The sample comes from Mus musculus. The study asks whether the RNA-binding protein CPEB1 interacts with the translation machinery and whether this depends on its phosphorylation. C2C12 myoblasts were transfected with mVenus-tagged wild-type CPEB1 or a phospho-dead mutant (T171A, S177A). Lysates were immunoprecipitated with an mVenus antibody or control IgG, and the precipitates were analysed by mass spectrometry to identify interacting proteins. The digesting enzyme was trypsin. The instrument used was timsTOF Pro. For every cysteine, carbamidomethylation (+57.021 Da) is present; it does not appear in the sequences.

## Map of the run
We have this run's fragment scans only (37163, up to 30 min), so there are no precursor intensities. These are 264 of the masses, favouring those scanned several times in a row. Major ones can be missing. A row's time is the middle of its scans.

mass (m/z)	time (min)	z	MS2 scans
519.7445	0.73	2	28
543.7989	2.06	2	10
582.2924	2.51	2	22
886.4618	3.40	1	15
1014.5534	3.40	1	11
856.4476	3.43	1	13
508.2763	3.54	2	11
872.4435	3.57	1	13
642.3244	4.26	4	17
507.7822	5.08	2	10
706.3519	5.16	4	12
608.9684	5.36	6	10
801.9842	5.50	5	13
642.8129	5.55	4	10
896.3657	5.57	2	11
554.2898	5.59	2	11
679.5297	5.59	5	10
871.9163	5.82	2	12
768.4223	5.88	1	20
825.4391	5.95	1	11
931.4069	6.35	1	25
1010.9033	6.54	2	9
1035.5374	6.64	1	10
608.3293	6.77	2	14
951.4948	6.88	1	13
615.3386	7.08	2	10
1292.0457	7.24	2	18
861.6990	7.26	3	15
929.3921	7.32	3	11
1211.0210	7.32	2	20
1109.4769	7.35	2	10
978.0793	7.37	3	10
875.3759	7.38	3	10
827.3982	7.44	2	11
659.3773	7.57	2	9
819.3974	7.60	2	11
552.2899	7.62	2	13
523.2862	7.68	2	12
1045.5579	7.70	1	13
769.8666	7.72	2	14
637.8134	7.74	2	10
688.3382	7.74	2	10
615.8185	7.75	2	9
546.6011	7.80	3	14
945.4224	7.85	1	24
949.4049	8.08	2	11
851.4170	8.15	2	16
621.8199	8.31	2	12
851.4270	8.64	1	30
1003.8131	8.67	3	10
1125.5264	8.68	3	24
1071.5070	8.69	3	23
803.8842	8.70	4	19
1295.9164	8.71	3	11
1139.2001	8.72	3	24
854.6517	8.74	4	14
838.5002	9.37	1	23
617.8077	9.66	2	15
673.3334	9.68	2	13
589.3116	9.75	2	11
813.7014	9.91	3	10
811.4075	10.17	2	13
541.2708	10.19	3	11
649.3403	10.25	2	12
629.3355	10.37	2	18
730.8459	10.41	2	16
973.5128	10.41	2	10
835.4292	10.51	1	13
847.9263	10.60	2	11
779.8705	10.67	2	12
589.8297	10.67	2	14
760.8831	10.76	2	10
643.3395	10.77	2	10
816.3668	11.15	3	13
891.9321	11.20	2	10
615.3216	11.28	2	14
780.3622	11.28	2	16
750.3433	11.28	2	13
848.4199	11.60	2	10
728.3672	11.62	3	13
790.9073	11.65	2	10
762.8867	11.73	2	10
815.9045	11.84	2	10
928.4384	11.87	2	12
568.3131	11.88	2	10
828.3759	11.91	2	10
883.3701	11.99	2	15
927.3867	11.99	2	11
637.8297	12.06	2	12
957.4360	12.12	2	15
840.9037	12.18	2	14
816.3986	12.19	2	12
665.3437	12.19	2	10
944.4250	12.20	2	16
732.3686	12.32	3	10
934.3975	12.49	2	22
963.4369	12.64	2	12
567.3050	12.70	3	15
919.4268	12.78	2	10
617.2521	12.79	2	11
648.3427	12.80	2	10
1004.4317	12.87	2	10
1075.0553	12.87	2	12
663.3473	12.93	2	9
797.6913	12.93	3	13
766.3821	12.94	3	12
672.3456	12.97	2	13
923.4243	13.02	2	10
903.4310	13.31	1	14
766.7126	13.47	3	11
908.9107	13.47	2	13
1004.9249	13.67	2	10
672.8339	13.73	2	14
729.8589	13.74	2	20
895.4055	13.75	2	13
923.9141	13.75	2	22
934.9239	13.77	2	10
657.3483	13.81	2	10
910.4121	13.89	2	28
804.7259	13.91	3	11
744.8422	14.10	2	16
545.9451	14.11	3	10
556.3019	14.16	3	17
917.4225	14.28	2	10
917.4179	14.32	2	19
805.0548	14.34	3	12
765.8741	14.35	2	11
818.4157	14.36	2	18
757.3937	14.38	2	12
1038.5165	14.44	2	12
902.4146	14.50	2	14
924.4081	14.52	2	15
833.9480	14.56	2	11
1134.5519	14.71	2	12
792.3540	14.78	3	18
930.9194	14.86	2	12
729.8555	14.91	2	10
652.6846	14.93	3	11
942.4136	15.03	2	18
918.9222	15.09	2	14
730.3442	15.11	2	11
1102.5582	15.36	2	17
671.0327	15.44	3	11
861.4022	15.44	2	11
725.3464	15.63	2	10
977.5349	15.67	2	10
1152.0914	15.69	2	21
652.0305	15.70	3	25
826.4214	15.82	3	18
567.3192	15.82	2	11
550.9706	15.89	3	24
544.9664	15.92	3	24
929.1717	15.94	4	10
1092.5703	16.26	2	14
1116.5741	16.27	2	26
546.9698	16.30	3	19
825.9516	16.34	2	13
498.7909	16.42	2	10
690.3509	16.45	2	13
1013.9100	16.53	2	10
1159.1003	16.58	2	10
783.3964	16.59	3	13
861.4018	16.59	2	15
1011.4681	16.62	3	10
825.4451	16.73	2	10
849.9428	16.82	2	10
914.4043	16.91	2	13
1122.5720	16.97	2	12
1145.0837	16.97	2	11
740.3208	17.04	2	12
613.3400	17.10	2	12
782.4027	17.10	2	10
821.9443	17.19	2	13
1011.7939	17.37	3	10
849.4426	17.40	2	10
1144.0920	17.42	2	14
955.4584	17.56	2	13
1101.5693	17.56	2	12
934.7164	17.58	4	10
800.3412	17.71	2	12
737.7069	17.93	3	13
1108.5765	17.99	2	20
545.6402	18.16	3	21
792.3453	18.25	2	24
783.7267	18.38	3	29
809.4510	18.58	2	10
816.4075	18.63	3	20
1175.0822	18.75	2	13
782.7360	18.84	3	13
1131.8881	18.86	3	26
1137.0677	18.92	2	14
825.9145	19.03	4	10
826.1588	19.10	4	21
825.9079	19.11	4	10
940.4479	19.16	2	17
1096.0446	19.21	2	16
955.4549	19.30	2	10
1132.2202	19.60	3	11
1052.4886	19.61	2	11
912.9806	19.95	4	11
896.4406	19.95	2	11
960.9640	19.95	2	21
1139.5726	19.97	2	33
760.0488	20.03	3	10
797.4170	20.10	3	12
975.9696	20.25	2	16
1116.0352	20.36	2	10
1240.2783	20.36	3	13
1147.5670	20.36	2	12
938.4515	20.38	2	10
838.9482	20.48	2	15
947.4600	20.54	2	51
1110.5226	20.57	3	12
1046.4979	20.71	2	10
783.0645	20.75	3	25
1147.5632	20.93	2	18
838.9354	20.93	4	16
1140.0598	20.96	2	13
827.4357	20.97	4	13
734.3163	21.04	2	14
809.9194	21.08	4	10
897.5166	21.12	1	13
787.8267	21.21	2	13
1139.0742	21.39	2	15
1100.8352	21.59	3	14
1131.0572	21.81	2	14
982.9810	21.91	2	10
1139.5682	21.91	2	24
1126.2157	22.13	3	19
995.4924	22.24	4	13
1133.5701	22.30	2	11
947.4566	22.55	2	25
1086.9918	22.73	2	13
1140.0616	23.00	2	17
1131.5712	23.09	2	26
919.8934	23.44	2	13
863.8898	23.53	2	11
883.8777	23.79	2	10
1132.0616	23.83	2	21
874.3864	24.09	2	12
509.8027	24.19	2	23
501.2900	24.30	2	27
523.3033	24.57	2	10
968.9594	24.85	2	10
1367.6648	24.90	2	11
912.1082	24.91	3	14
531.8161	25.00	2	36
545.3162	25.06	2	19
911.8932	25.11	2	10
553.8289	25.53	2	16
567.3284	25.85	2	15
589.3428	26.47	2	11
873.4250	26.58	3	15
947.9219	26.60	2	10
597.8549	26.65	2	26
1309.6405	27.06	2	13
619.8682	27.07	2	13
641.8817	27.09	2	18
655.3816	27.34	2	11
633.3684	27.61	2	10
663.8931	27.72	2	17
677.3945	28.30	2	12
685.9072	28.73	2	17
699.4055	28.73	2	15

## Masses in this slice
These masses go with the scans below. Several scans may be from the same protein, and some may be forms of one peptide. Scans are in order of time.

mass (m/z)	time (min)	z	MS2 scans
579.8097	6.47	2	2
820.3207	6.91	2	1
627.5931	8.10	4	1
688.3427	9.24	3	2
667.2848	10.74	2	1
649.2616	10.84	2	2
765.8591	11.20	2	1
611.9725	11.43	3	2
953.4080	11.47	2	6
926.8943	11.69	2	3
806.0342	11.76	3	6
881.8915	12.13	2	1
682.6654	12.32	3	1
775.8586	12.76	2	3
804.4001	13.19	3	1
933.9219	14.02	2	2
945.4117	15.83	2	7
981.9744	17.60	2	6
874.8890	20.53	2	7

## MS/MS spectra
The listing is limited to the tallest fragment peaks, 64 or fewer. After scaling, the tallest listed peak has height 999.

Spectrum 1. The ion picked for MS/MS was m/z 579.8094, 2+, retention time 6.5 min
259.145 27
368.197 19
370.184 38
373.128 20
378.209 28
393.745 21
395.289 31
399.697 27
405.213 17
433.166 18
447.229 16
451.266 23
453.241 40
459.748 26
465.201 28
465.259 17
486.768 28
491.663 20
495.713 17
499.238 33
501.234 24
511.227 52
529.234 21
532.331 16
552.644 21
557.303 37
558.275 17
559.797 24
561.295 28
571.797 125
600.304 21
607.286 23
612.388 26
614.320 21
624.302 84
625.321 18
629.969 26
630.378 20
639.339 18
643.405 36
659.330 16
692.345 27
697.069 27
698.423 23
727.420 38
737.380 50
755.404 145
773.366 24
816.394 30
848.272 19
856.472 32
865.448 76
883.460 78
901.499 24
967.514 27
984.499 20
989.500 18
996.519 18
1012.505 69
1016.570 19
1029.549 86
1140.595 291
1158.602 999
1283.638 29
Best candidate: EQDRLLQEK (confidence 99%)
Fragment annotation:
259.145 27 unassigned
368.197 19 unassigned
370.184 38 unassigned
373.128 20 b3
378.209 28 b6++
393.745 21 y6++
395.289 31 unassigned
399.697 27 unassigned
405.213 17 unassigned
433.166 18 unassigned
447.229 16 unassigned
451.266 23 y7++
453.241 40 unassigned
459.748 26 unassigned
465.201 28 unassigned
465.259 17 unassigned
486.768 28 unassigned
491.663 20 unassigned
495.713 17 unassigned
499.238 33 unassigned
501.234 24 unassigned
511.227 52 b4-H2O
529.234 21 b4
532.331 16 unassigned
552.644 21 unassigned
557.303 37 unassigned
558.275 17 unassigned
559.797 24 unassigned
561.295 28 unassigned
571.797 125 unassigned
600.304 21 unassigned
607.286 23 unassigned
612.388 26 unassigned
614.320 21 unassigned
624.302 84 b5-H2O
625.321 18 unassigned
629.969 26 unassigned
630.378 20 y5
639.339 18 unassigned
643.405 36 unassigned
659.330 16 unassigned
692.345 27 unassigned
697.069 27 unassigned
698.423 23 unassigned
727.420 38 unassigned
737.380 50 b6-H2O
755.404 145 b6
773.366 24 unassigned
816.394 30 unassigned
848.272 19 unassigned
856.472 32 unassigned
865.448 76 b7-H2O
883.460 78 b7
901.499 24 y7
967.514 27 unassigned
984.499 20 unassigned
989.500 18 unassigned
996.519 18 unassigned
1012.505 69 b8
1016.570 19 unassigned
1029.549 86 y8
1140.595 291 unassigned
1158.602 999 p
1283.638 29 unassigned

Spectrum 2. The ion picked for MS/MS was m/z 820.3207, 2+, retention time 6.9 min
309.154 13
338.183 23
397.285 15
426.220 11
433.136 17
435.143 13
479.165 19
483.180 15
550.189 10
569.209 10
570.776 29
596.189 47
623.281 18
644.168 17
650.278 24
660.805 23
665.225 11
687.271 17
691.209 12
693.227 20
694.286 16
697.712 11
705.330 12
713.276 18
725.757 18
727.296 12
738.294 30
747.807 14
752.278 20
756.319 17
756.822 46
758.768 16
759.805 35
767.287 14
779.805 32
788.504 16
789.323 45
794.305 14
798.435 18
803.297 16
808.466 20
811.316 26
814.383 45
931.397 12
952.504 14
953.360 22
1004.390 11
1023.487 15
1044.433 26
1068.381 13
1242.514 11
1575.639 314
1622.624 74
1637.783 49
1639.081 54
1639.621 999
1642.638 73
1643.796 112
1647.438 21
Best candidate: (+42.01)-M(+15.99)QDYNKDDM(+15.99)SYR (confidence 90%)
Fragment annotation:
309.154 13 unassigned
338.183 23 y2
397.285 15 unassigned
426.220 11 unassigned
433.136 17 b3
435.143 13 unassigned
479.165 19 unassigned
483.180 15 unassigned
550.189 10 unassigned
569.209 10 unassigned
570.776 29 unassigned
596.189 47 unassigned
623.281 18 unassigned
644.168 17 unassigned
650.278 24 unassigned
660.805 23 unassigned
665.225 11 unassigned
687.271 17 y5
691.209 12 unassigned
693.227 20 unassigned
694.286 16 unassigned
697.712 11 unassigned
705.330 12 unassigned
713.276 18 unassigned
725.757 18 unassigned
727.296 12 unassigned
738.294 30 unassigned
747.807 14 unassigned
752.278 20 unassigned
756.319 17 unassigned
756.822 46 unassigned
758.768 16 unassigned
759.805 35 unassigned
767.287 14 unassigned
779.805 32 unassigned
788.504 16 unassigned
789.323 45 unassigned
794.305 14 unassigned
798.435 18 unassigned
803.297 16 unassigned
808.466 20 unassigned
811.316 26 p-H2O++
814.383 45 unassigned
931.397 12 unassigned
952.504 14 unassigned
953.360 22 b7
1004.390 11 b8-CH4SO
1023.487 15 unassigned
1044.433 26 y8
1068.381 13 b8
1242.514 11 unassigned
1575.639 314 unassigned
1622.624 74 unassigned
1637.783 49 unassigned
1639.081 54 unassigned
1639.621 999 p
1642.638 73 unassigned
1643.796 112 unassigned
1647.438 21 unassigned

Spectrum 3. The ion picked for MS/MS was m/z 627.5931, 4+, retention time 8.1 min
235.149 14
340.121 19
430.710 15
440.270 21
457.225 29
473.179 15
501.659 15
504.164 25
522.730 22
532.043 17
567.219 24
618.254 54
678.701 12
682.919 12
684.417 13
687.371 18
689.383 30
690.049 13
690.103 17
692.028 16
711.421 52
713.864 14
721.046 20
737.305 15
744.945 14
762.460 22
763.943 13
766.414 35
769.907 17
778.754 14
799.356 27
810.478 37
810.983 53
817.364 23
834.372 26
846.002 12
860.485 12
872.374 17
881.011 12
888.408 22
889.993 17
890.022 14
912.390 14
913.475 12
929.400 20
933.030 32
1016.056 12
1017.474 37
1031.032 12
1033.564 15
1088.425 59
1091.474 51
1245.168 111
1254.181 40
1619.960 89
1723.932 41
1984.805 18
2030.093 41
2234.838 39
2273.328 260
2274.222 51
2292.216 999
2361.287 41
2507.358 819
Best candidate: SKPENSSSAPTGVKPVRPGAAAALSK (confidence 90%)
Fragment annotation:
235.149 14 unassigned
340.121 19 unassigned
430.710 15 unassigned
440.270 21 unassigned
457.225 29 unassigned
473.179 15 unassigned
501.659 15 unassigned
504.164 25 unassigned
522.730 22 unassigned
532.043 17 unassigned
567.219 24 unassigned
618.254 54 unassigned
678.701 12 unassigned
682.919 12 y14++
684.417 13 unassigned
687.371 18 unassigned
689.383 30 y22+++
690.049 13 unassigned
690.103 17 unassigned
692.028 16 unassigned
711.421 52 y15++
713.864 14 unassigned
721.046 20 b23+++
737.305 15 unassigned
744.945 14 unassigned
762.460 22 unassigned
763.943 13 unassigned
766.414 35 unassigned
769.907 17 unassigned
778.754 14 unassigned
799.356 27 b8-H2O
810.478 37 y17++
810.983 53 y17++ isotope
817.364 23 b8
834.372 26 unassigned
846.002 12 y18++
860.485 12 unassigned
872.374 17 unassigned
881.011 12 y19-NH3++
888.408 22 b9
889.993 17 unassigned
890.022 14 unassigned
912.390 14 unassigned
913.475 12 unassigned
929.400 20 unassigned
933.030 32 y20++
1016.056 12 unassigned
1017.474 37 unassigned
1031.032 12 unassigned
1033.564 15 y22++
1088.425 59 unassigned
1091.474 51 unassigned
1245.168 111 unassigned
1254.181 40 p++
1619.960 89 y17
1723.932 41 unassigned
1984.805 18 unassigned
2030.093 41 unassigned
2234.838 39 unassigned
2273.328 260 unassigned
2274.222 51 b24
2292.216 999 y24
2361.287 41 b25
2507.358 819 p

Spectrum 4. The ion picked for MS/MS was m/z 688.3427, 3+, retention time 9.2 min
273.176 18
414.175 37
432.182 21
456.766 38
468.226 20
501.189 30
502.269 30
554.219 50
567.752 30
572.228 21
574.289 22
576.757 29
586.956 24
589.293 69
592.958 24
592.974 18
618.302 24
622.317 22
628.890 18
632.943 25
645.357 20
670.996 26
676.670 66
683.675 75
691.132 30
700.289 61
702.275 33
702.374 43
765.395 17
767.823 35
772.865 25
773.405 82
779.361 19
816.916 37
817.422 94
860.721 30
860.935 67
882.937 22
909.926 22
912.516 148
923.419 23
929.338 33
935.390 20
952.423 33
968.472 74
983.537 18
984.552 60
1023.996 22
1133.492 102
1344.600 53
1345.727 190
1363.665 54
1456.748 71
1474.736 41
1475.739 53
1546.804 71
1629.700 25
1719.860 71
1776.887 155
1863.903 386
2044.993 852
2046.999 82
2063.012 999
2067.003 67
Best candidate: QASGSSAEPHQAPLLSTEPR (confidence 99%)
Fragment annotation:
273.176 18 unassigned
414.175 37 unassigned
432.182 21 unassigned
456.766 38 y8++
468.226 20 unassigned
501.189 30 b6-NH3
502.269 30 y4
554.219 50 unassigned
567.752 30 b12-NH3++
572.228 21 b7-NH3
574.289 22 unassigned
576.757 29 unassigned
586.956 24 unassigned
589.293 69 y5
592.958 24 unassigned
592.974 18 unassigned
618.302 24 unassigned
622.317 22 unassigned
628.890 18 unassigned
632.943 25 unassigned
645.357 20 unassigned
670.996 26 unassigned
676.670 66 unassigned
683.675 75 unassigned
691.132 30 unassigned
700.289 61 b8-H2O
702.275 33 unassigned
702.374 43 y6
765.395 17 unassigned
767.823 35 unassigned
772.865 25 b16-NH3++
773.405 82 y14++
779.361 19 unassigned
816.916 37 y15++
817.422 94 unassigned
860.721 30 unassigned
860.935 67 unassigned
882.937 22 unassigned
909.926 22 unassigned
912.516 148 y8
923.419 23 unassigned
929.338 33 unassigned
935.390 20 b10-NH3
952.423 33 b10
968.472 74 unassigned
983.537 18 y9
984.552 60 unassigned
1023.996 22 unassigned
1133.492 102 b12-H2O
1344.600 53 b14-NH3
1345.727 190 y12
1363.665 54 unassigned
1456.748 71 y13-H2O
1474.736 41 b15
1475.739 53 b15 isotope
1546.804 71 unassigned
1629.700 25 unassigned
1719.860 71 y16
1776.887 155 y17
1863.903 386 y18
2044.993 852 unassigned
2046.999 82 unassigned
2063.012 999 p
2067.003 67 unassigned

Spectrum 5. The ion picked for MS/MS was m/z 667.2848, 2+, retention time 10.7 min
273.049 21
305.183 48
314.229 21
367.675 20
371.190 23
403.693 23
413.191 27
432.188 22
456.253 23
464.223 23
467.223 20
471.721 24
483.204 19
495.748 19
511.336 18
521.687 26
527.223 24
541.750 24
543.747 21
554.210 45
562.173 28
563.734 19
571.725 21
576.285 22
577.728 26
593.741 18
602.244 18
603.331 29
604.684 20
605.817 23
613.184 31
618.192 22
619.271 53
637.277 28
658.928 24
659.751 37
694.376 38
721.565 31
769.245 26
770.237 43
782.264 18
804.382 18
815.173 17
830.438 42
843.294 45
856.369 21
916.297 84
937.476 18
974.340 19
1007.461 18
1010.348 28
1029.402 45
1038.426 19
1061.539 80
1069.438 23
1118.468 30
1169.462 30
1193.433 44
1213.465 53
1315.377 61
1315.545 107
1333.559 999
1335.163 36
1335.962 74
Best candidate: SQDFSSFDDTGK (confidence 90%)
Fragment annotation:
273.049 21 unassigned
305.183 48 y3
314.229 21 unassigned
367.675 20 unassigned
371.190 23 unassigned
403.693 23 unassigned
413.191 27 unassigned
432.188 22 unassigned
456.253 23 unassigned
464.223 23 unassigned
467.223 20 unassigned
471.721 24 unassigned
483.204 19 unassigned
495.748 19 unassigned
511.336 18 unassigned
521.687 26 unassigned
527.223 24 unassigned
541.750 24 unassigned
543.747 21 unassigned
554.210 45 unassigned
562.173 28 unassigned
563.734 19 unassigned
571.725 21 unassigned
576.285 22 unassigned
577.728 26 unassigned
593.741 18 unassigned
602.244 18 unassigned
603.331 29 unassigned
604.684 20 unassigned
605.817 23 unassigned
613.184 31 unassigned
618.192 22 unassigned
619.271 53 unassigned
637.277 28 unassigned
658.928 24 unassigned
659.751 37 unassigned
694.376 38 unassigned
721.565 31 unassigned
769.245 26 unassigned
770.237 43 unassigned
782.264 18 unassigned
804.382 18 unassigned
815.173 17 unassigned
830.438 42 unassigned
843.294 45 unassigned
856.369 21 y8
916.297 84 unassigned
937.476 18 unassigned
974.340 19 unassigned
1007.461 18 unassigned
1010.348 28 unassigned
1029.402 45 unassigned
1038.426 19 unassigned
1061.539 80 unassigned
1069.438 23 unassigned
1118.468 30 y10
1169.462 30 unassigned
1193.433 44 unassigned
1213.465 53 unassigned
1315.377 61 unassigned
1315.545 107 unassigned
1333.559 999 p
1335.163 36 unassigned
1335.962 74 unassigned

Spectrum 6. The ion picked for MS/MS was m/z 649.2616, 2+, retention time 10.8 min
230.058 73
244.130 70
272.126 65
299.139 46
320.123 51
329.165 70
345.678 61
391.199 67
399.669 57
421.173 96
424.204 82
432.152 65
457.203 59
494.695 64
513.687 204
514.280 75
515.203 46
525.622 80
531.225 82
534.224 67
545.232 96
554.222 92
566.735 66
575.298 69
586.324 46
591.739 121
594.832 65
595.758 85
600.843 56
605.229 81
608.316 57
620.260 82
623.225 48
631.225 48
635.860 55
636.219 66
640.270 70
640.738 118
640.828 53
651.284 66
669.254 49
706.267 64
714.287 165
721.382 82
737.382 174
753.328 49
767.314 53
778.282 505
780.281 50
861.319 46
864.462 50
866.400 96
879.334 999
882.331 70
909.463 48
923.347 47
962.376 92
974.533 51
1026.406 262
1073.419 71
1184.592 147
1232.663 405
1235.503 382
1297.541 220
Best candidate: GDVFTCSVM(+15.99)HE (confidence 98%)
Fragment annotation:
230.058 73 unassigned
244.130 70 a3
272.126 65 b3
299.139 46 unassigned
320.123 51 unassigned
329.165 70 unassigned
345.678 61 unassigned
391.199 67 unassigned
399.669 57 unassigned
421.173 96 unassigned
424.204 82 unassigned
432.152 65 y3
457.203 59 unassigned
494.695 64 unassigned
513.687 204 unassigned
514.280 75 unassigned
515.203 46 unassigned
525.622 80 unassigned
531.225 82 y4
534.224 67 unassigned
545.232 96 unassigned
554.222 92 unassigned
566.735 66 b10-H2O++
575.298 69 unassigned
586.324 46 unassigned
591.739 121 unassigned
594.832 65 unassigned
595.758 85 unassigned
600.843 56 unassigned
605.229 81 unassigned
608.316 57 unassigned
620.260 82 unassigned
623.225 48 unassigned
631.225 48 unassigned
635.860 55 unassigned
636.219 66 unassigned
640.270 70 p-H2O++
640.738 118 p-NH3++
640.828 53 unassigned
651.284 66 unassigned
669.254 49 unassigned
706.267 64 unassigned
714.287 165 y6-CH4SO
721.382 82 unassigned
737.382 174 unassigned
753.328 49 unassigned
767.314 53 b7
778.282 505 y6
780.281 50 unassigned
861.319 46 y7-H2O
864.462 50 unassigned
866.400 96 unassigned
879.334 999 y7
882.331 70 unassigned
909.463 48 unassigned
923.347 47 unassigned
962.376 92 unassigned
974.533 51 unassigned
1026.406 262 y8
1073.419 71 unassigned
1184.592 147 unassigned
1232.663 405 unassigned
1235.503 382 unassigned
1297.541 220 unassigned

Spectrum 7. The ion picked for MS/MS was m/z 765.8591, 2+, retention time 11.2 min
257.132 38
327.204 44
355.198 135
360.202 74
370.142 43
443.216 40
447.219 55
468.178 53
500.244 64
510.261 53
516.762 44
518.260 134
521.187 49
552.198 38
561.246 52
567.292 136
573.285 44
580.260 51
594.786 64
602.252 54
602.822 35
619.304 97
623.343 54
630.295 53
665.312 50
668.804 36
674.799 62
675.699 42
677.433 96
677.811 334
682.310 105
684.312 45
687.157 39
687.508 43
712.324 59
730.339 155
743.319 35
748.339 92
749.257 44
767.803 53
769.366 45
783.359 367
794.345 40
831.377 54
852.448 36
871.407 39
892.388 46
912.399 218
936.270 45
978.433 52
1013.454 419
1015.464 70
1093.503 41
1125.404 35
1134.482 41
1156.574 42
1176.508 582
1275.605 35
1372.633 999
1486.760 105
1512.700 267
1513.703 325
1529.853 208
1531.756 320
Best candidate: ASPVYTETDGTFSR (confidence 99%)
Fragment annotation:
257.132 38 unassigned
327.204 44 a4
355.198 135 b4
360.202 74 unassigned
370.142 43 unassigned
443.216 40 unassigned
447.219 55 int(SPVY)
468.178 53 unassigned
500.244 64 b5-H2O
510.261 53 y4
516.762 44 unassigned
518.260 134 b5
521.187 49 unassigned
552.198 38 unassigned
561.246 52 unassigned
567.292 136 y5
573.285 44 unassigned
580.260 51 y10-NH3++
594.786 64 unassigned
602.252 54 unassigned
602.822 35 unassigned
619.304 97 b6
623.343 54 unassigned
630.295 53 unassigned
665.312 50 unassigned
668.804 36 unassigned
674.799 62 unassigned
675.699 42 unassigned
677.433 96 unassigned
677.811 334 y12-H2O++
682.310 105 y6
684.312 45 unassigned
687.157 39 unassigned
687.508 43 unassigned
712.324 59 unassigned
730.339 155 y13++
743.319 35 unassigned
748.339 92 b7
749.257 44 unassigned
767.803 53 unassigned
769.366 45 unassigned
783.359 367 y7
794.345 40 unassigned
831.377 54 b8-H2O
852.448 36 unassigned
871.407 39 unassigned
892.388 46 unassigned
912.399 218 y8
936.270 45 unassigned
978.433 52 unassigned
1013.454 419 y9
1015.464 70 unassigned
1093.503 41 unassigned
1125.404 35 unassigned
1134.482 41 unassigned
1156.574 42 unassigned
1176.508 582 y10
1275.605 35 y11
1372.633 999 y12
1486.760 105 unassigned
1512.700 267 unassigned
1513.703 325 unassigned
1529.853 208 unassigned
1531.756 320 unassigned

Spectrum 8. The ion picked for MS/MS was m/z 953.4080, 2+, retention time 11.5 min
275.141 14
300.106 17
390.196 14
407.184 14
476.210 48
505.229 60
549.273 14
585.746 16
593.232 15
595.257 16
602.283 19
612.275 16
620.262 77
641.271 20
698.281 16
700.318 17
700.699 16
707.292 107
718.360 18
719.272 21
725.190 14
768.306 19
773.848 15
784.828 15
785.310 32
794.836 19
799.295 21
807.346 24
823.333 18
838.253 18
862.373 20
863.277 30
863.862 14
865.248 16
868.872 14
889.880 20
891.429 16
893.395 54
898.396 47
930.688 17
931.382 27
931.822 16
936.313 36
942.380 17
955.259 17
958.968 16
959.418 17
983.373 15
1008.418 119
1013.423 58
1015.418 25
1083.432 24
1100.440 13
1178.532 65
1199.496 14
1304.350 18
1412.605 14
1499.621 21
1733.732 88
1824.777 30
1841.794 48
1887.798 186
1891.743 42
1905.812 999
Best candidate: ATFSSM(+15.99)SGLDSVSDSGEGR (confidence 99%)
Fragment annotation:
275.141 14 unassigned
300.106 17 unassigned
390.196 14 unassigned
407.184 14 unassigned
476.210 48 b5-H2O
505.229 60 y5
549.273 14 unassigned
585.746 16 unassigned
593.232 15 unassigned
595.257 16 unassigned
602.283 19 unassigned
612.275 16 unassigned
620.262 77 y6
641.271 20 b6
698.281 16 y14-NH3++
700.318 17 unassigned
700.699 16 unassigned
707.292 107 y7
718.360 18 unassigned
719.272 21 unassigned
725.190 14 unassigned
768.306 19 unassigned
773.848 15 unassigned
784.828 15 y16-H2O++
785.310 32 b8
794.836 19 unassigned
799.295 21 unassigned
807.346 24 unassigned
823.333 18 unassigned
838.253 18 unassigned
862.373 20 unassigned
863.277 30 unassigned
863.862 14 unassigned
865.248 16 unassigned
868.872 14 unassigned
889.880 20 unassigned
891.429 16 unassigned
893.395 54 y9
898.396 47 b9
930.688 17 unassigned
931.382 27 unassigned
931.822 16 unassigned
936.313 36 unassigned
942.380 17 unassigned
955.259 17 unassigned
958.968 16 unassigned
959.418 17 unassigned
983.373 15 unassigned
1008.418 119 y10
1013.423 58 b10
1015.418 25 unassigned
1083.432 24 unassigned
1100.440 13 b11
1178.532 65 y12
1199.496 14 unassigned
1304.350 18 unassigned
1412.605 14 y14
1499.621 21 y15
1733.732 88 y17
1824.777 30 unassigned
1841.794 48 unassigned
1887.798 186 unassigned
1891.743 42 unassigned
1905.812 999 p

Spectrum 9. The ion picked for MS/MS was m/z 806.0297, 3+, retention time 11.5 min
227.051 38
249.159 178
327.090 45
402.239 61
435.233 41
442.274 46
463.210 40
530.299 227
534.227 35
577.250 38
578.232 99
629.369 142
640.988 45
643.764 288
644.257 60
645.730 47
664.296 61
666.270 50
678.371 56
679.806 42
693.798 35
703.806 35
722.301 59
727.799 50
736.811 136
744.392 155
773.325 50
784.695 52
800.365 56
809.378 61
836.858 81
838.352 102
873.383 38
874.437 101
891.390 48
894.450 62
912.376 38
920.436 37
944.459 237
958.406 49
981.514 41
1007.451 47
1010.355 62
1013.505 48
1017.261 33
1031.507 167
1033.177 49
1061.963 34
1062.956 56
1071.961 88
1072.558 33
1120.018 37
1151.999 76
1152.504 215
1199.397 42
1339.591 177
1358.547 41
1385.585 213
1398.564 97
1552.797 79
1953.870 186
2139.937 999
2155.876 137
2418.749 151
Best candidate: IYGEN(+0.98)GSKSM(+15.99)SDVSAEDVQNLR (confidence 90%)
Fragment annotation:
227.051 38 unassigned
249.159 178 a2
327.090 45 unassigned
402.239 61 y3
435.233 41 unassigned
442.274 46 unassigned
463.210 40 b4
530.299 227 y4
534.227 35 b10-NH3++
577.250 38 b11-H2O++
578.232 99 b5
629.369 142 y5
640.988 45 unassigned
643.764 288 b12++
644.257 60 unassigned
645.730 47 unassigned
664.296 61 unassigned
666.270 50 unassigned
678.371 56 unassigned
679.806 42 unassigned
693.798 35 unassigned
703.806 35 unassigned
722.301 59 b7
727.799 50 b14-H2O++
736.811 136 b14++
744.392 155 y6
773.325 50 unassigned
784.695 52 p-CH4SO+++
800.365 56 p-NH3+++
809.378 61 unassigned
836.858 81 b16++
838.352 102 unassigned
873.383 38 unassigned
874.437 101 unassigned
891.390 48 unassigned
894.450 62 unassigned
912.376 38 unassigned
920.436 37 unassigned
944.459 237 y8
958.406 49 unassigned
981.514 41 unassigned
1007.451 47 unassigned
1010.355 62 unassigned
1013.505 48 y9-H2O
1017.261 33 unassigned
1031.507 167 y9
1033.177 49 unassigned
1061.963 34 y20-NH3++
1062.956 56 unassigned
1071.961 88 unassigned
1072.558 33 unassigned
1120.018 37 unassigned
1151.999 76 y21++
1152.504 215 unassigned
1199.397 42 unassigned
1339.591 177 unassigned
1358.547 41 unassigned
1385.585 213 b13
1398.564 97 unassigned
1552.797 79 unassigned
1953.870 186 y18
2139.937 999 y20
2155.876 137 unassigned
2418.749 151 unassigned

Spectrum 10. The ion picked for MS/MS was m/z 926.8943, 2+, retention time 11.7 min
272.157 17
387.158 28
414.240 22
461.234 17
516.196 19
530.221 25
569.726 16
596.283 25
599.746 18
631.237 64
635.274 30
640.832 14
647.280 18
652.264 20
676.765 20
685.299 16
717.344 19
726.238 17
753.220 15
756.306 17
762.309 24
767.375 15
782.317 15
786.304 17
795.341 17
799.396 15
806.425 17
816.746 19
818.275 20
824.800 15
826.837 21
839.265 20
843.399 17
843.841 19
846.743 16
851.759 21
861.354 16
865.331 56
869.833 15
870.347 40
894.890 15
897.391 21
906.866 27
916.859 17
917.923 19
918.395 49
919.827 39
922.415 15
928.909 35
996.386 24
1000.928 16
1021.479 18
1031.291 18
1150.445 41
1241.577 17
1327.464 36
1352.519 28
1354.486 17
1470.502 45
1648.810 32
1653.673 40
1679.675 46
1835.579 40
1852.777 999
Best candidate: ISAAASDSGVESFDEGSSH (confidence 99%)
Fragment annotation:
272.157 17 b3
387.158 28 y4
414.240 22 b5
461.234 17 unassigned
516.196 19 y5
530.221 25 unassigned
569.726 16 unassigned
596.283 25 unassigned
599.746 18 unassigned
631.237 64 y6
635.274 30 unassigned
640.832 14 unassigned
647.280 18 unassigned
652.264 20 unassigned
676.765 20 y13++
685.299 16 unassigned
717.344 19 unassigned
726.238 17 unassigned
753.220 15 unassigned
756.306 17 unassigned
762.309 24 unassigned
767.375 15 unassigned
782.317 15 y16-H2O++
786.304 17 unassigned
795.341 17 unassigned
799.396 15 unassigned
806.425 17 unassigned
816.746 19 unassigned
818.275 20 unassigned
824.800 15 unassigned
826.837 21 y17++
839.265 20 unassigned
843.399 17 unassigned
843.841 19 unassigned
846.743 16 unassigned
851.759 21 unassigned
861.354 16 y18-H2O++
865.331 56 y8
869.833 15 unassigned
870.347 40 y18++
894.890 15 unassigned
897.391 21 unassigned
906.866 27 unassigned
916.859 17 unassigned
917.923 19 unassigned
918.395 49 p-NH3++
919.827 39 unassigned
922.415 15 unassigned
928.909 35 unassigned
996.386 24 unassigned
1000.928 16 unassigned
1021.479 18 unassigned
1031.291 18 unassigned
1150.445 41 y11
1241.577 17 unassigned
1327.464 36 unassigned
1352.519 28 y13
1354.486 17 unassigned
1470.502 45 unassigned
1648.810 32 unassigned
1653.673 40 unassigned
1679.675 46 b18-H2O
1835.579 40 unassigned
1852.777 999 p

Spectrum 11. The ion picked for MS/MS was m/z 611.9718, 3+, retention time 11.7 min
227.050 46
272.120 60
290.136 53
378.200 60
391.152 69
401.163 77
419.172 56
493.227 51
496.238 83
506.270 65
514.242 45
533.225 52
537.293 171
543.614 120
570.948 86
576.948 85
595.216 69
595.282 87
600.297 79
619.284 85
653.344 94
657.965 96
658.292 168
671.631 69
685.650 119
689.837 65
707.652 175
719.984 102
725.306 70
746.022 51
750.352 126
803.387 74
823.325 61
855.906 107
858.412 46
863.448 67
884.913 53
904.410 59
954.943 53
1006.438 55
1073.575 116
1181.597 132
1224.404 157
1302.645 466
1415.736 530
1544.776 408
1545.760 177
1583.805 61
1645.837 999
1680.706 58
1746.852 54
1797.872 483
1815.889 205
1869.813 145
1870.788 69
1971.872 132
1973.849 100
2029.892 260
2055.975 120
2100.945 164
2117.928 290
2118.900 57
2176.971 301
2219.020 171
Best candidate: STTELNDPLIEKN(+0.98)GSSK (confidence 98%)
Fragment annotation:
227.050 46 unassigned
272.120 60 b3-H2O
290.136 53 b3
378.200 60 y4
391.152 69 unassigned
401.163 77 b4-H2O
419.172 56 b4
493.227 51 y5
496.238 83 unassigned
506.270 65 unassigned
514.242 45 b5-H2O
533.225 52 unassigned
537.293 171 y10++
543.614 120 unassigned
570.948 86 unassigned
576.948 85 unassigned
595.216 69 unassigned
595.282 87 unassigned
600.297 79 unassigned
619.284 85 unassigned
653.344 94 unassigned
657.965 96 unassigned
658.292 168 unassigned
671.631 69 unassigned
685.650 119 unassigned
689.837 65 unassigned
707.652 175 unassigned
719.984 102 unassigned
725.306 70 unassigned
746.022 51 unassigned
750.352 126 y7
803.387 74 unassigned
823.325 61 unassigned
855.906 107 unassigned
858.412 46 unassigned
863.448 67 y8
884.913 53 unassigned
904.410 59 unassigned
954.943 53 unassigned
1006.438 55 unassigned
1073.575 116 y10
1181.597 132 unassigned
1224.404 157 unassigned
1302.645 466 y12
1415.736 530 y13
1544.776 408 y14
1545.760 177 unassigned
1583.805 61 unassigned
1645.837 999 y15
1680.706 58 unassigned
1746.852 54 y16
1797.872 483 unassigned
1815.889 205 unassigned
1869.813 145 unassigned
1870.788 69 unassigned
1971.872 132 unassigned
1973.849 100 unassigned
2029.892 260 unassigned
2055.975 120 unassigned
2100.945 164 unassigned
2117.928 290 unassigned
2118.900 57 unassigned
2176.971 301 unassigned
2219.020 171 unassigned

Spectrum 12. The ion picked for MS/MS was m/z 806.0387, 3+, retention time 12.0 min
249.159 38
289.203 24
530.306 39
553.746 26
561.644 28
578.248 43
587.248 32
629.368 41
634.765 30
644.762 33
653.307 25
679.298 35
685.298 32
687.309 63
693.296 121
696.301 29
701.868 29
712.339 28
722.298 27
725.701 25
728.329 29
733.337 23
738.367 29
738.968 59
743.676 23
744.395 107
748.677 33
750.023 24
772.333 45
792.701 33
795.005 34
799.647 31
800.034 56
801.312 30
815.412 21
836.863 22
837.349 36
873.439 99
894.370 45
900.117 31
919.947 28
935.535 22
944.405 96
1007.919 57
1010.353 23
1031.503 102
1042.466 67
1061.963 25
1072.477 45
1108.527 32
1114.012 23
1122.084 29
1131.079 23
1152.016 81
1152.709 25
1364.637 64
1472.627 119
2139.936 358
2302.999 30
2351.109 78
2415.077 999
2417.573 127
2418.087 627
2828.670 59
Same precursor as scan 9 and at about the same time. The peaks in common include scan 9's b7, b16++, y4, y5, y6, y9, y20 and y21++.
Best candidate: IYGEN(+0.98)GSKSM(+15.99)SDVSAEDVQNLR (confidence 95%)
Fragment annotation:
249.159 38 a2
289.203 24 unassigned
530.306 39 y4
553.746 26 unassigned
561.644 28 unassigned
578.248 43 b5
587.248 32 unassigned
629.368 41 y5
634.765 30 b12-H2O++
644.762 33 unassigned
653.307 25 unassigned
679.298 35 unassigned
685.298 32 unassigned
687.309 63 unassigned
693.296 121 b13++
696.301 29 unassigned
701.868 29 unassigned
712.339 28 unassigned
722.298 27 b7
725.701 25 unassigned
728.329 29 unassigned
733.337 23 unassigned
738.367 29 unassigned
738.968 59 unassigned
743.676 23 unassigned
744.395 107 y6
748.677 33 unassigned
750.023 24 unassigned
772.333 45 b15++
792.701 33 unassigned
795.005 34 unassigned
799.647 31 unassigned
800.034 56 p-H2O+++
801.312 30 unassigned
815.412 21 unassigned
836.863 22 b16++
837.349 36 unassigned
873.439 99 y7
894.370 45 b17++
900.117 31 unassigned
919.947 28 y17++
935.535 22 unassigned
944.405 96 unassigned
1007.919 57 b19++
1010.353 23 unassigned
1031.503 102 y9
1042.466 67 unassigned
1061.963 25 y20-NH3++
1072.477 45 unassigned
1108.527 32 unassigned
1114.012 23 unassigned
1122.084 29 unassigned
1131.079 23 unassigned
1152.016 81 y21++
1152.709 25 unassigned
1364.637 64 unassigned
1472.627 119 b14
2139.936 358 y20
2302.999 30 y21
2351.109 78 unassigned
2415.077 999 unassigned
2417.573 127 unassigned
2418.087 627 unassigned
2828.670 59 unassigned

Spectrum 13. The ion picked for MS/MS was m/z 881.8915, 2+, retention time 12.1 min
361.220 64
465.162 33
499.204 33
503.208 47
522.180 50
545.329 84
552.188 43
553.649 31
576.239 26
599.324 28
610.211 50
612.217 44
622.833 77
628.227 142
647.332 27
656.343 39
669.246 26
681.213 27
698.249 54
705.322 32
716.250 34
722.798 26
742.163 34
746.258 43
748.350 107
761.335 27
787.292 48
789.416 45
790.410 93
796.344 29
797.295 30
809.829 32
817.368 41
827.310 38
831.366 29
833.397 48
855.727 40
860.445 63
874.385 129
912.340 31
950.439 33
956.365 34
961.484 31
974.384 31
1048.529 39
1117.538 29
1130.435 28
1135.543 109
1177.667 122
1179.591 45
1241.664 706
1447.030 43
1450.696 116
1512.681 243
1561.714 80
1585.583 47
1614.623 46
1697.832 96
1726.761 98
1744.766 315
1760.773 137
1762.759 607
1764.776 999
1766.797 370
Best candidate: SYM(+15.99)TESSTAEDALSVR (confidence 90%)
Fragment annotation:
361.220 64 y3
465.162 33 unassigned
499.204 33 unassigned
503.208 47 unassigned
522.180 50 unassigned
545.329 84 unassigned
552.188 43 unassigned
553.649 31 unassigned
576.239 26 unassigned
599.324 28 unassigned
610.211 50 b5-H2O
612.217 44 unassigned
622.833 77 unassigned
628.227 142 b5
647.332 27 unassigned
656.343 39 unassigned
669.246 26 unassigned
681.213 27 unassigned
698.249 54 unassigned
705.322 32 unassigned
716.250 34 unassigned
722.798 26 unassigned
742.163 34 unassigned
746.258 43 unassigned
748.350 107 unassigned
761.335 27 unassigned
787.292 48 unassigned
789.416 45 y7
790.410 93 unassigned
796.344 29 unassigned
797.295 30 unassigned
809.829 32 unassigned
817.368 41 unassigned
827.310 38 unassigned
831.366 29 unassigned
833.397 48 unassigned
855.727 40 unassigned
860.445 63 y8
874.385 129 unassigned
912.340 31 unassigned
950.439 33 unassigned
956.365 34 b9-H2O
961.484 31 y9
974.384 31 b9
1048.529 39 y10
1117.538 29 y11-H2O
1130.435 28 unassigned
1135.543 109 y11
1177.667 122 unassigned
1179.591 45 unassigned
1241.664 706 unassigned
1447.030 43 unassigned
1450.696 116 unassigned
1512.681 243 y14
1561.714 80 unassigned
1585.583 47 unassigned
1614.623 46 unassigned
1697.832 96 unassigned
1726.761 98 unassigned
1744.766 315 unassigned
1760.773 137 unassigned
1762.759 607 unassigned
1764.776 999 unassigned
1766.797 370 unassigned

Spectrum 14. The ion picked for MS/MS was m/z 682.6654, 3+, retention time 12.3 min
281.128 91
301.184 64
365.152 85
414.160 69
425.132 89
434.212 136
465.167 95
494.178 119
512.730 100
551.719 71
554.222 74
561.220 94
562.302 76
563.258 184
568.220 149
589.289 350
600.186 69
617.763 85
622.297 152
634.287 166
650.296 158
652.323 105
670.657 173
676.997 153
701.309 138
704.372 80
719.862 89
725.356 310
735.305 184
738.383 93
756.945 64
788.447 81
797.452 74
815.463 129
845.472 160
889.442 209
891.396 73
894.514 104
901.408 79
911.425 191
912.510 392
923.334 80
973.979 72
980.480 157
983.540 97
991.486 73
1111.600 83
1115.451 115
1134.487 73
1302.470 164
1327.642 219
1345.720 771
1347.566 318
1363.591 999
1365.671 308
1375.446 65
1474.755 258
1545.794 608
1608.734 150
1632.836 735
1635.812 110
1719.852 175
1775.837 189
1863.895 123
Compared with scan 4, this peptide measures about 17.03 Da lighter. Recurring here: scan 4's y5, y8, y9, y12, y16 and y18.
Best candidate: (-17.03)-QASGSSAEPHQAPLLSTEPR (confidence 99%)
Fragment annotation:
281.128 91 unassigned
301.184 64 unassigned
365.152 85 unassigned
414.160 69 b5
425.132 89 unassigned
434.212 136 int(PHQA)
465.167 95 unassigned
494.178 119 unassigned
512.730 100 unassigned
551.719 71 unassigned
554.222 74 b7-H2O
561.220 94 unassigned
562.302 76 unassigned
563.258 184 unassigned
568.220 149 unassigned
589.289 350 y5
600.186 69 unassigned
617.763 85 unassigned
622.297 152 unassigned
634.287 166 unassigned
650.296 158 unassigned
652.323 105 unassigned
670.657 173 unassigned
676.997 153 p-NH3+++
701.309 138 unassigned
704.372 80 unassigned
719.862 89 unassigned
725.356 310 unassigned
735.305 184 unassigned
738.383 93 unassigned
756.945 64 unassigned
788.447 81 unassigned
797.452 74 y7-H2O
815.463 129 y7
845.472 160 unassigned
889.442 209 unassigned
891.396 73 unassigned
894.514 104 y8-H2O
901.408 79 unassigned
911.425 191 unassigned
912.510 392 y8
923.334 80 unassigned
973.979 72 unassigned
980.480 157 unassigned
983.540 97 y9
991.486 73 unassigned
1111.600 83 y10
1115.451 115 unassigned
1134.487 73 b12
1302.470 164 unassigned
1327.642 219 unassigned
1345.720 771 y12
1347.566 318 unassigned
1363.591 999 unassigned
1365.671 308 unassigned
1375.446 65 unassigned
1474.755 258 y13
1545.794 608 y14
1608.734 150 unassigned
1632.836 735 y15
1635.812 110 unassigned
1719.852 175 y16
1775.837 189 unassigned
1863.895 123 y18

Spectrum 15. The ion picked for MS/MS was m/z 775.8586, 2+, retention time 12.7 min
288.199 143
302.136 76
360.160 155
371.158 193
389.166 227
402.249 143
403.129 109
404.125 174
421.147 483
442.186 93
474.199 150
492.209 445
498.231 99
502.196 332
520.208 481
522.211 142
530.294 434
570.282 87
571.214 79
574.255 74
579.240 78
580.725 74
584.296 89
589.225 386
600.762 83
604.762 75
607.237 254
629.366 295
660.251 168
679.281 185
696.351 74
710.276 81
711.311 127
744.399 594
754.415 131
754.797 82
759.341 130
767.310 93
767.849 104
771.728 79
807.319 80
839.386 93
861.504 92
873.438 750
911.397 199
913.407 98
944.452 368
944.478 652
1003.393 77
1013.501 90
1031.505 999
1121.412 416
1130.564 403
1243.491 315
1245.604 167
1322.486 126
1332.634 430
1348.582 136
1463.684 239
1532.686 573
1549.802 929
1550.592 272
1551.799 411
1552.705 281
Compared with scan 9, this peptide measures about 865.36 Da lighter. The peaks in common include scan 9's y3, y4, y5, y6, y8 and y9. Shifted by that mass: scan 9's b13 to 520.208 (b5 here).
Best candidate: SMSDVSAEDVQNLR (confidence 99%)
Fragment annotation:
288.199 143 y2
302.136 76 int(SDV)
360.160 155 unassigned
371.158 193 unassigned
389.166 227 int(SDVS)
402.249 143 y3
403.129 109 b4-H2O
404.125 174 unassigned
421.147 483 b4
442.186 93 unassigned
474.199 150 unassigned
492.209 445 a5
498.231 99 unassigned
502.196 332 b5-H2O
520.208 481 b5
522.211 142 unassigned
530.294 434 y4
570.282 87 unassigned
571.214 79 unassigned
574.255 74 unassigned
579.240 78 a6
580.725 74 unassigned
584.296 89 unassigned
589.225 386 b6-H2O
600.762 83 unassigned
604.762 75 unassigned
607.237 254 b6
629.366 295 y5
660.251 168 unassigned
679.281 185 unassigned
696.351 74 unassigned
710.276 81 unassigned
711.311 127 unassigned
744.399 594 y6
754.415 131 unassigned
754.797 82 unassigned
759.341 130 unassigned
767.310 93 unassigned
767.849 104 unassigned
771.728 79 unassigned
807.319 80 b8
839.386 93 unassigned
861.504 92 unassigned
873.438 750 y7
911.397 199 unassigned
913.407 98 unassigned
944.452 368 unassigned
944.478 652 y8
1003.393 77 b10-H2O
1013.501 90 y9-H2O
1031.505 999 y9
1121.412 416 unassigned
1130.564 403 y10
1243.491 315 unassigned
1245.604 167 y11
1322.486 126 unassigned
1332.634 430 y12
1348.582 136 unassigned
1463.684 239 y13
1532.686 573 unassigned
1549.802 929 unassigned
1550.592 272 unassigned
1551.799 411 unassigned
1552.705 281 unassigned

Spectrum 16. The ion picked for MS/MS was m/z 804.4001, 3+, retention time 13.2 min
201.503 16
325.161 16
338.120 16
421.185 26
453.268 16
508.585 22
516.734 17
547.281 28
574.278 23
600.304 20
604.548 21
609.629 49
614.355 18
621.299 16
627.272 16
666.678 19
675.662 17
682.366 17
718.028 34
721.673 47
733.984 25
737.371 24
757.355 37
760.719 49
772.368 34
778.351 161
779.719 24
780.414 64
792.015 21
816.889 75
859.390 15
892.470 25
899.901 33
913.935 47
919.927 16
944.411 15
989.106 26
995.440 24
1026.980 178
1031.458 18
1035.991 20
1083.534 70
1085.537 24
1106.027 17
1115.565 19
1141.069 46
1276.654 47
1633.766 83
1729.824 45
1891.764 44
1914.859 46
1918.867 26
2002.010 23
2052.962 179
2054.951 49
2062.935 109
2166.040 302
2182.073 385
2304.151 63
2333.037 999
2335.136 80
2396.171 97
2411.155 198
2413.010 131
Best candidate: VDKTVAPSTCSKPTCPPPELLGG (confidence 65%)
Fragment annotation:
201.503 16 unassigned
325.161 16 unassigned
338.120 16 unassigned
421.185 26 unassigned
453.268 16 int(PELL)
508.585 22 unassigned
516.734 17 unassigned
547.281 28 unassigned
574.278 23 unassigned
600.304 20 unassigned
604.548 21 unassigned
609.629 49 unassigned
614.355 18 b6
621.299 16 unassigned
627.272 16 unassigned
666.678 19 unassigned
675.662 17 unassigned
682.366 17 y7
718.028 34 unassigned
721.673 47 unassigned
733.984 25 unassigned
737.371 24 unassigned
757.355 37 unassigned
760.719 49 unassigned
772.368 34 unassigned
778.351 161 unassigned
779.719 24 unassigned
780.414 64 b8-H2O
792.015 21 unassigned
816.889 75 b15++
859.390 15 unassigned
892.470 25 unassigned
899.901 33 unassigned
913.935 47 b17++
919.927 16 unassigned
944.411 15 unassigned
989.106 26 unassigned
995.440 24 unassigned
1026.980 178 b19++
1031.458 18 unassigned
1035.991 20 unassigned
1083.534 70 b20++
1085.537 24 unassigned
1106.027 17 unassigned
1115.565 19 unassigned
1141.069 46 unassigned
1276.654 47 unassigned
1633.766 83 unassigned
1729.824 45 b16
1891.764 44 unassigned
1914.859 46 unassigned
1918.867 26 unassigned
2002.010 23 unassigned
2052.962 179 b19
2054.951 49 unassigned
2062.935 109 unassigned
2166.040 302 b20
2182.073 385 unassigned
2304.151 63 unassigned
2333.037 999 unassigned
2335.136 80 unassigned
2396.171 97 unassigned
2411.155 198 unassigned
2413.010 131 unassigned

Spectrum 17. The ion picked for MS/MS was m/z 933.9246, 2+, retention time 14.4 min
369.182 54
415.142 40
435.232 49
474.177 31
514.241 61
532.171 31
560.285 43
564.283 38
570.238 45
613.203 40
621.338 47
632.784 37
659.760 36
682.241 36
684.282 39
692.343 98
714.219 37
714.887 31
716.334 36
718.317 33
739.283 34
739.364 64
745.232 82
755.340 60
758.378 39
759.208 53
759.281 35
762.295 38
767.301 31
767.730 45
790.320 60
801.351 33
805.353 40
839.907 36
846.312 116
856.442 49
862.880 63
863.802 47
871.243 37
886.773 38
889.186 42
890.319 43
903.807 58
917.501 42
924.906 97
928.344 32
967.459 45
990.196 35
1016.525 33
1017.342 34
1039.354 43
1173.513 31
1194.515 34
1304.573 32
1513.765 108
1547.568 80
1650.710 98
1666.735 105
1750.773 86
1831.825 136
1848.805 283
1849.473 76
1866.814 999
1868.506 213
Best candidate: AALEDSN(+0.98)GSSELQEIM(+15.99)R (confidence 35%)
Fragment annotation:
369.182 54 unassigned
415.142 40 unassigned
435.232 49 y3
474.177 31 unassigned
514.241 61 unassigned
532.171 31 unassigned
560.285 43 unassigned
564.283 38 y4
570.238 45 unassigned
613.203 40 unassigned
621.338 47 unassigned
632.784 37 unassigned
659.760 36 unassigned
682.241 36 unassigned
684.282 39 b7-H2O
692.343 98 y5
714.219 37 unassigned
714.887 31 unassigned
716.334 36 unassigned
718.317 33 unassigned
739.283 34 unassigned
739.364 64 unassigned
745.232 82 unassigned
755.340 60 unassigned
758.378 39 unassigned
759.208 53 unassigned
759.281 35 unassigned
762.295 38 unassigned
767.301 31 unassigned
767.730 45 unassigned
790.320 60 unassigned
801.351 33 unassigned
805.353 40 unassigned
839.907 36 unassigned
846.312 116 unassigned
856.442 49 unassigned
862.880 63 y15++
863.802 47 unassigned
871.243 37 unassigned
886.773 38 unassigned
889.186 42 unassigned
890.319 43 unassigned
903.807 58 unassigned
917.501 42 unassigned
924.906 97 p-H2O++
928.344 32 unassigned
967.459 45 unassigned
990.196 35 unassigned
1016.525 33 unassigned
1017.342 34 unassigned
1039.354 43 unassigned
1173.513 31 unassigned
1194.515 34 unassigned
1304.573 32 unassigned
1513.765 108 unassigned
1547.568 80 unassigned
1650.710 98 unassigned
1666.735 105 unassigned
1750.773 86 unassigned
1831.825 136 unassigned
1848.805 283 unassigned
1849.473 76 unassigned
1866.814 999 unassigned
1868.506 213 unassigned

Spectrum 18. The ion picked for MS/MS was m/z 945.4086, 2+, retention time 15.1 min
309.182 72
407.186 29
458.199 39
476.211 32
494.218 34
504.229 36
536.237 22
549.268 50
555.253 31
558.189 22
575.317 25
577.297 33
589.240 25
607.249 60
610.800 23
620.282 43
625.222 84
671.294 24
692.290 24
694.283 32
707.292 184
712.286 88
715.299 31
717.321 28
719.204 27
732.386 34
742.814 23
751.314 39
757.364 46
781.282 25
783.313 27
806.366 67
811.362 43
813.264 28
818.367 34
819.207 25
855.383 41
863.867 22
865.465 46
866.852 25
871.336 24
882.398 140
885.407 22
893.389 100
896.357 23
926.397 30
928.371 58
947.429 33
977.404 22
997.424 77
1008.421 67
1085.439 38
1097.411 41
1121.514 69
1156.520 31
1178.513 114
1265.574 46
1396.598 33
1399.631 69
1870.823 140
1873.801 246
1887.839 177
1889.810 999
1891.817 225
Compared with scan 8, this peptide measures about 16.00 Da lighter. Shared peaks include scan 8's y7, y9, y10 and y12. Moved by the same mass: that scan's b9 to 882.398, b10 to 997.424, y14 to 1396.598.
Best candidate: ATFSSMSGLDSVSDSGEGR (confidence 99%)
Fragment annotation:
309.182 72 unassigned
407.186 29 b4
458.199 39 unassigned
476.211 32 b5-H2O
494.218 34 b5
504.229 36 unassigned
536.237 22 unassigned
549.268 50 unassigned
555.253 31 unassigned
558.189 22 unassigned
575.317 25 unassigned
577.297 33 unassigned
589.240 25 unassigned
607.249 60 b6-H2O
610.800 23 unassigned
620.282 43 unassigned
625.222 84 unassigned
671.294 24 unassigned
692.290 24 unassigned
694.283 32 b7-H2O
707.292 184 y7
712.286 88 b7
715.299 31 unassigned
717.321 28 unassigned
719.204 27 unassigned
732.386 34 unassigned
742.814 23 unassigned
751.314 39 b8-H2O
757.364 46 unassigned
781.282 25 unassigned
783.313 27 unassigned
806.366 67 y8
811.362 43 unassigned
813.264 28 unassigned
818.367 34 unassigned
819.207 25 unassigned
855.383 41 unassigned
863.867 22 unassigned
865.465 46 unassigned
866.852 25 unassigned
871.336 24 unassigned
882.398 140 b9
885.407 22 unassigned
893.389 100 y9
896.357 23 unassigned
926.397 30 unassigned
928.371 58 unassigned
947.429 33 unassigned
977.404 22 unassigned
997.424 77 b10
1008.421 67 y10
1085.439 38 unassigned
1097.411 41 unassigned
1121.514 69 y11
1156.520 31 unassigned
1178.513 114 y12
1265.574 46 y13
1396.598 33 y14
1399.631 69 unassigned
1870.823 140 unassigned
1873.801 246 unassigned
1887.839 177 unassigned
1889.810 999 p
1891.817 225 unassigned

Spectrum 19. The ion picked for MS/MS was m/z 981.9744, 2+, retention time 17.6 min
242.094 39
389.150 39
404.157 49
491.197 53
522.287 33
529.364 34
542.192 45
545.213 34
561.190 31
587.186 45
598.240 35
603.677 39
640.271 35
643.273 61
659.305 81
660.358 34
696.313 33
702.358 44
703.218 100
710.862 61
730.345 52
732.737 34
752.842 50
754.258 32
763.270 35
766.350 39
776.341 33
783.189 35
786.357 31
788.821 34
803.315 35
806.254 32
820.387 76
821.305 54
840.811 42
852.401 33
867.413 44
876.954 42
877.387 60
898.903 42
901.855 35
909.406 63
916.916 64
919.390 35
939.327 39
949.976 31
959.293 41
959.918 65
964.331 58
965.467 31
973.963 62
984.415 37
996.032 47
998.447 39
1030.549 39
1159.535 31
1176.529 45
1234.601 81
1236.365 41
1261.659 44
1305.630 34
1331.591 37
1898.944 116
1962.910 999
Best candidate: unidentified

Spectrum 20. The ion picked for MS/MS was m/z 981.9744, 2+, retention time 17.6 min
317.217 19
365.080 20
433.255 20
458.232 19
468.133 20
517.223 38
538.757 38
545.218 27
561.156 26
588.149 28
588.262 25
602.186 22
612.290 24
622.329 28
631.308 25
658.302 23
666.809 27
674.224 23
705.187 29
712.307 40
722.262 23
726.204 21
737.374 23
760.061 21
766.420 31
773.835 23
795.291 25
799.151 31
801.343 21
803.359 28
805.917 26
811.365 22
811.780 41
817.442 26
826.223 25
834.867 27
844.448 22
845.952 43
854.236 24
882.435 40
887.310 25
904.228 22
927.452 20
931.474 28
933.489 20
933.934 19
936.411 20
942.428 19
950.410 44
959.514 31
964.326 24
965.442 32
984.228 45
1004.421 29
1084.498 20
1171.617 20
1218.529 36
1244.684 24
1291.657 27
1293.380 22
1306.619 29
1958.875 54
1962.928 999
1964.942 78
Best candidate: SNDDLLAGM(+15.99)AGGVNVTN(+0.98)GIK (confidence 35%); else SNDDLLAGM(+15.99)AGGVN(+0.98)VTNGIK (confidence 5%)
Fragment annotation (best match):
317.217 19 y3
365.080 20 unassigned
433.255 20 unassigned
458.232 19 unassigned
468.133 20 unassigned
517.223 38 a5
538.757 38 unassigned
545.218 27 b5
561.156 26 unassigned
588.149 28 unassigned
588.262 25 unassigned
602.186 22 unassigned
612.290 24 unassigned
622.329 28 unassigned
631.308 25 unassigned
658.302 23 b6
666.809 27 unassigned
674.224 23 unassigned
705.187 29 unassigned
712.307 40 b7-NH3
722.262 23 unassigned
726.204 21 unassigned
737.374 23 unassigned
760.061 21 unassigned
766.420 31 unassigned
773.835 23 unassigned
795.291 25 unassigned
799.151 31 unassigned
801.343 21 unassigned
803.359 28 unassigned
805.917 26 unassigned
811.365 22 unassigned
811.780 41 unassigned
817.442 26 unassigned
826.223 25 unassigned
834.867 27 unassigned
844.448 22 unassigned
845.952 43 unassigned
854.236 24 unassigned
882.435 40 unassigned
887.310 25 unassigned
904.228 22 unassigned
927.452 20 unassigned
931.474 28 unassigned
933.489 20 unassigned
933.934 19 unassigned
936.411 20 unassigned
942.428 19 unassigned
950.410 44 unassigned
959.514 31 y10
964.326 24 unassigned
965.442 32 unassigned
984.228 45 unassigned
1004.421 29 unassigned
1084.498 20 unassigned
1171.617 20 unassigned
1218.529 36 unassigned
1244.684 24 unassigned
1291.657 27 unassigned
1293.380 22 unassigned
1306.619 29 unassigned
1958.875 54 unassigned
1962.928 999 p
1964.942 78 unassigned

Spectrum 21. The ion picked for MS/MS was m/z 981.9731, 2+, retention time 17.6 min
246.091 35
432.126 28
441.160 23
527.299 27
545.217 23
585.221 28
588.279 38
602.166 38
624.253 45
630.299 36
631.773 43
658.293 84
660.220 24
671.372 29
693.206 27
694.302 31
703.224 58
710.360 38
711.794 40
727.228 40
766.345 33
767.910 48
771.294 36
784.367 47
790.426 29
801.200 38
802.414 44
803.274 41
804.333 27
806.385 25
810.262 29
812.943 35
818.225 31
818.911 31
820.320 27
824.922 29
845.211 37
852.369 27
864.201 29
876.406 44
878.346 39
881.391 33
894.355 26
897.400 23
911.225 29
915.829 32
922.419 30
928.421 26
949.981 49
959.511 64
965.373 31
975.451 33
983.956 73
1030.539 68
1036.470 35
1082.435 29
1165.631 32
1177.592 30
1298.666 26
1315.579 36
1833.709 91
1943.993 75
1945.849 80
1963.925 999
Best candidate: none found

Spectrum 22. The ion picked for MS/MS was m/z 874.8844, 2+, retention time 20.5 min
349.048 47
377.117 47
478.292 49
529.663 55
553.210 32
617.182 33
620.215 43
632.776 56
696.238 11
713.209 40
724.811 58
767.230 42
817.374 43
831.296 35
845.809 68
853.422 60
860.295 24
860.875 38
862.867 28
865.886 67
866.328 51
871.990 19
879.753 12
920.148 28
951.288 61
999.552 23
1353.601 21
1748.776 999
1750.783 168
Best candidate: no confident match

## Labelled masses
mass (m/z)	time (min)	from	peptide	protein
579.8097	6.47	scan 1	EQDRLLQEK	Lmo7
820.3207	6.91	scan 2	(+42.01)-M(+15.99)QDYNKDDM(+15.99)SYR	Lmo7
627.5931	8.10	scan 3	SKPENSSSAPTGVKPVRPGAAAALSK	Specc1l
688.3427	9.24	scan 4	QASGSSAEPHQAPLLSTEPR	Lmo7
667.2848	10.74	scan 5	SQDFSSFDDTGK	Nedd1
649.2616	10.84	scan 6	GDVFTCSVM(+15.99)HE	-
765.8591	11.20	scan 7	ASPVYTETDGTFSR	Lmo7
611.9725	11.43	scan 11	STTELNDPLIEKN(+0.98)GSSK	Lmo7
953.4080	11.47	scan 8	ATFSSM(+15.99)SGLDSVSDSGEGR	Lmo7
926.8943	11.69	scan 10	ISAAASDSGVESFDEGSSH	Eps8
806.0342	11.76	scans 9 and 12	IYGEN(+0.98)GSKSM(+15.99)SDVSAEDVQNLR	Lmo7
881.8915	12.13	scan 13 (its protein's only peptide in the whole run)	SYM(+15.99)TESSTAEDALSVR	Nhsl3 (rests on one peptide)
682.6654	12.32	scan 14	(-17.03)-QASGSSAEPHQAPLLSTEPR	Lmo7
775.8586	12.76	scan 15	SMSDVSAEDVQNLR	Lmo7
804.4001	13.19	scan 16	VDKTVAPSTCSKPTCPPPELLGG (uncertain)	-
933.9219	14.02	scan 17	AALEDSN(+0.98)GSSELQEIM(+15.99)R (only a guess)	Eps8, if the peptide is right
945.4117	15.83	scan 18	ATFSSMSGLDSVSDSGEGR	Lmo7
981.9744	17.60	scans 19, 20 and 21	SNDDLLAGM(+15.99)AGGVNVTN(+0.98)GIK (only a guess)	Specc1l, if the peptide is right
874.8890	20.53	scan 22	unlabelled	-

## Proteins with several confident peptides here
- Scans 1, 2, 4, 7, 8, 9, 11, 12, 14, 15 and 18: 8 peptides of LIM domain only 7 (Lmo7, A0AAQ4VMV9). These scans cover residues 234-245, 292-305, 310-331, 495-514, 666-684, 895-903 and 1107-1123 of its 1347 residues.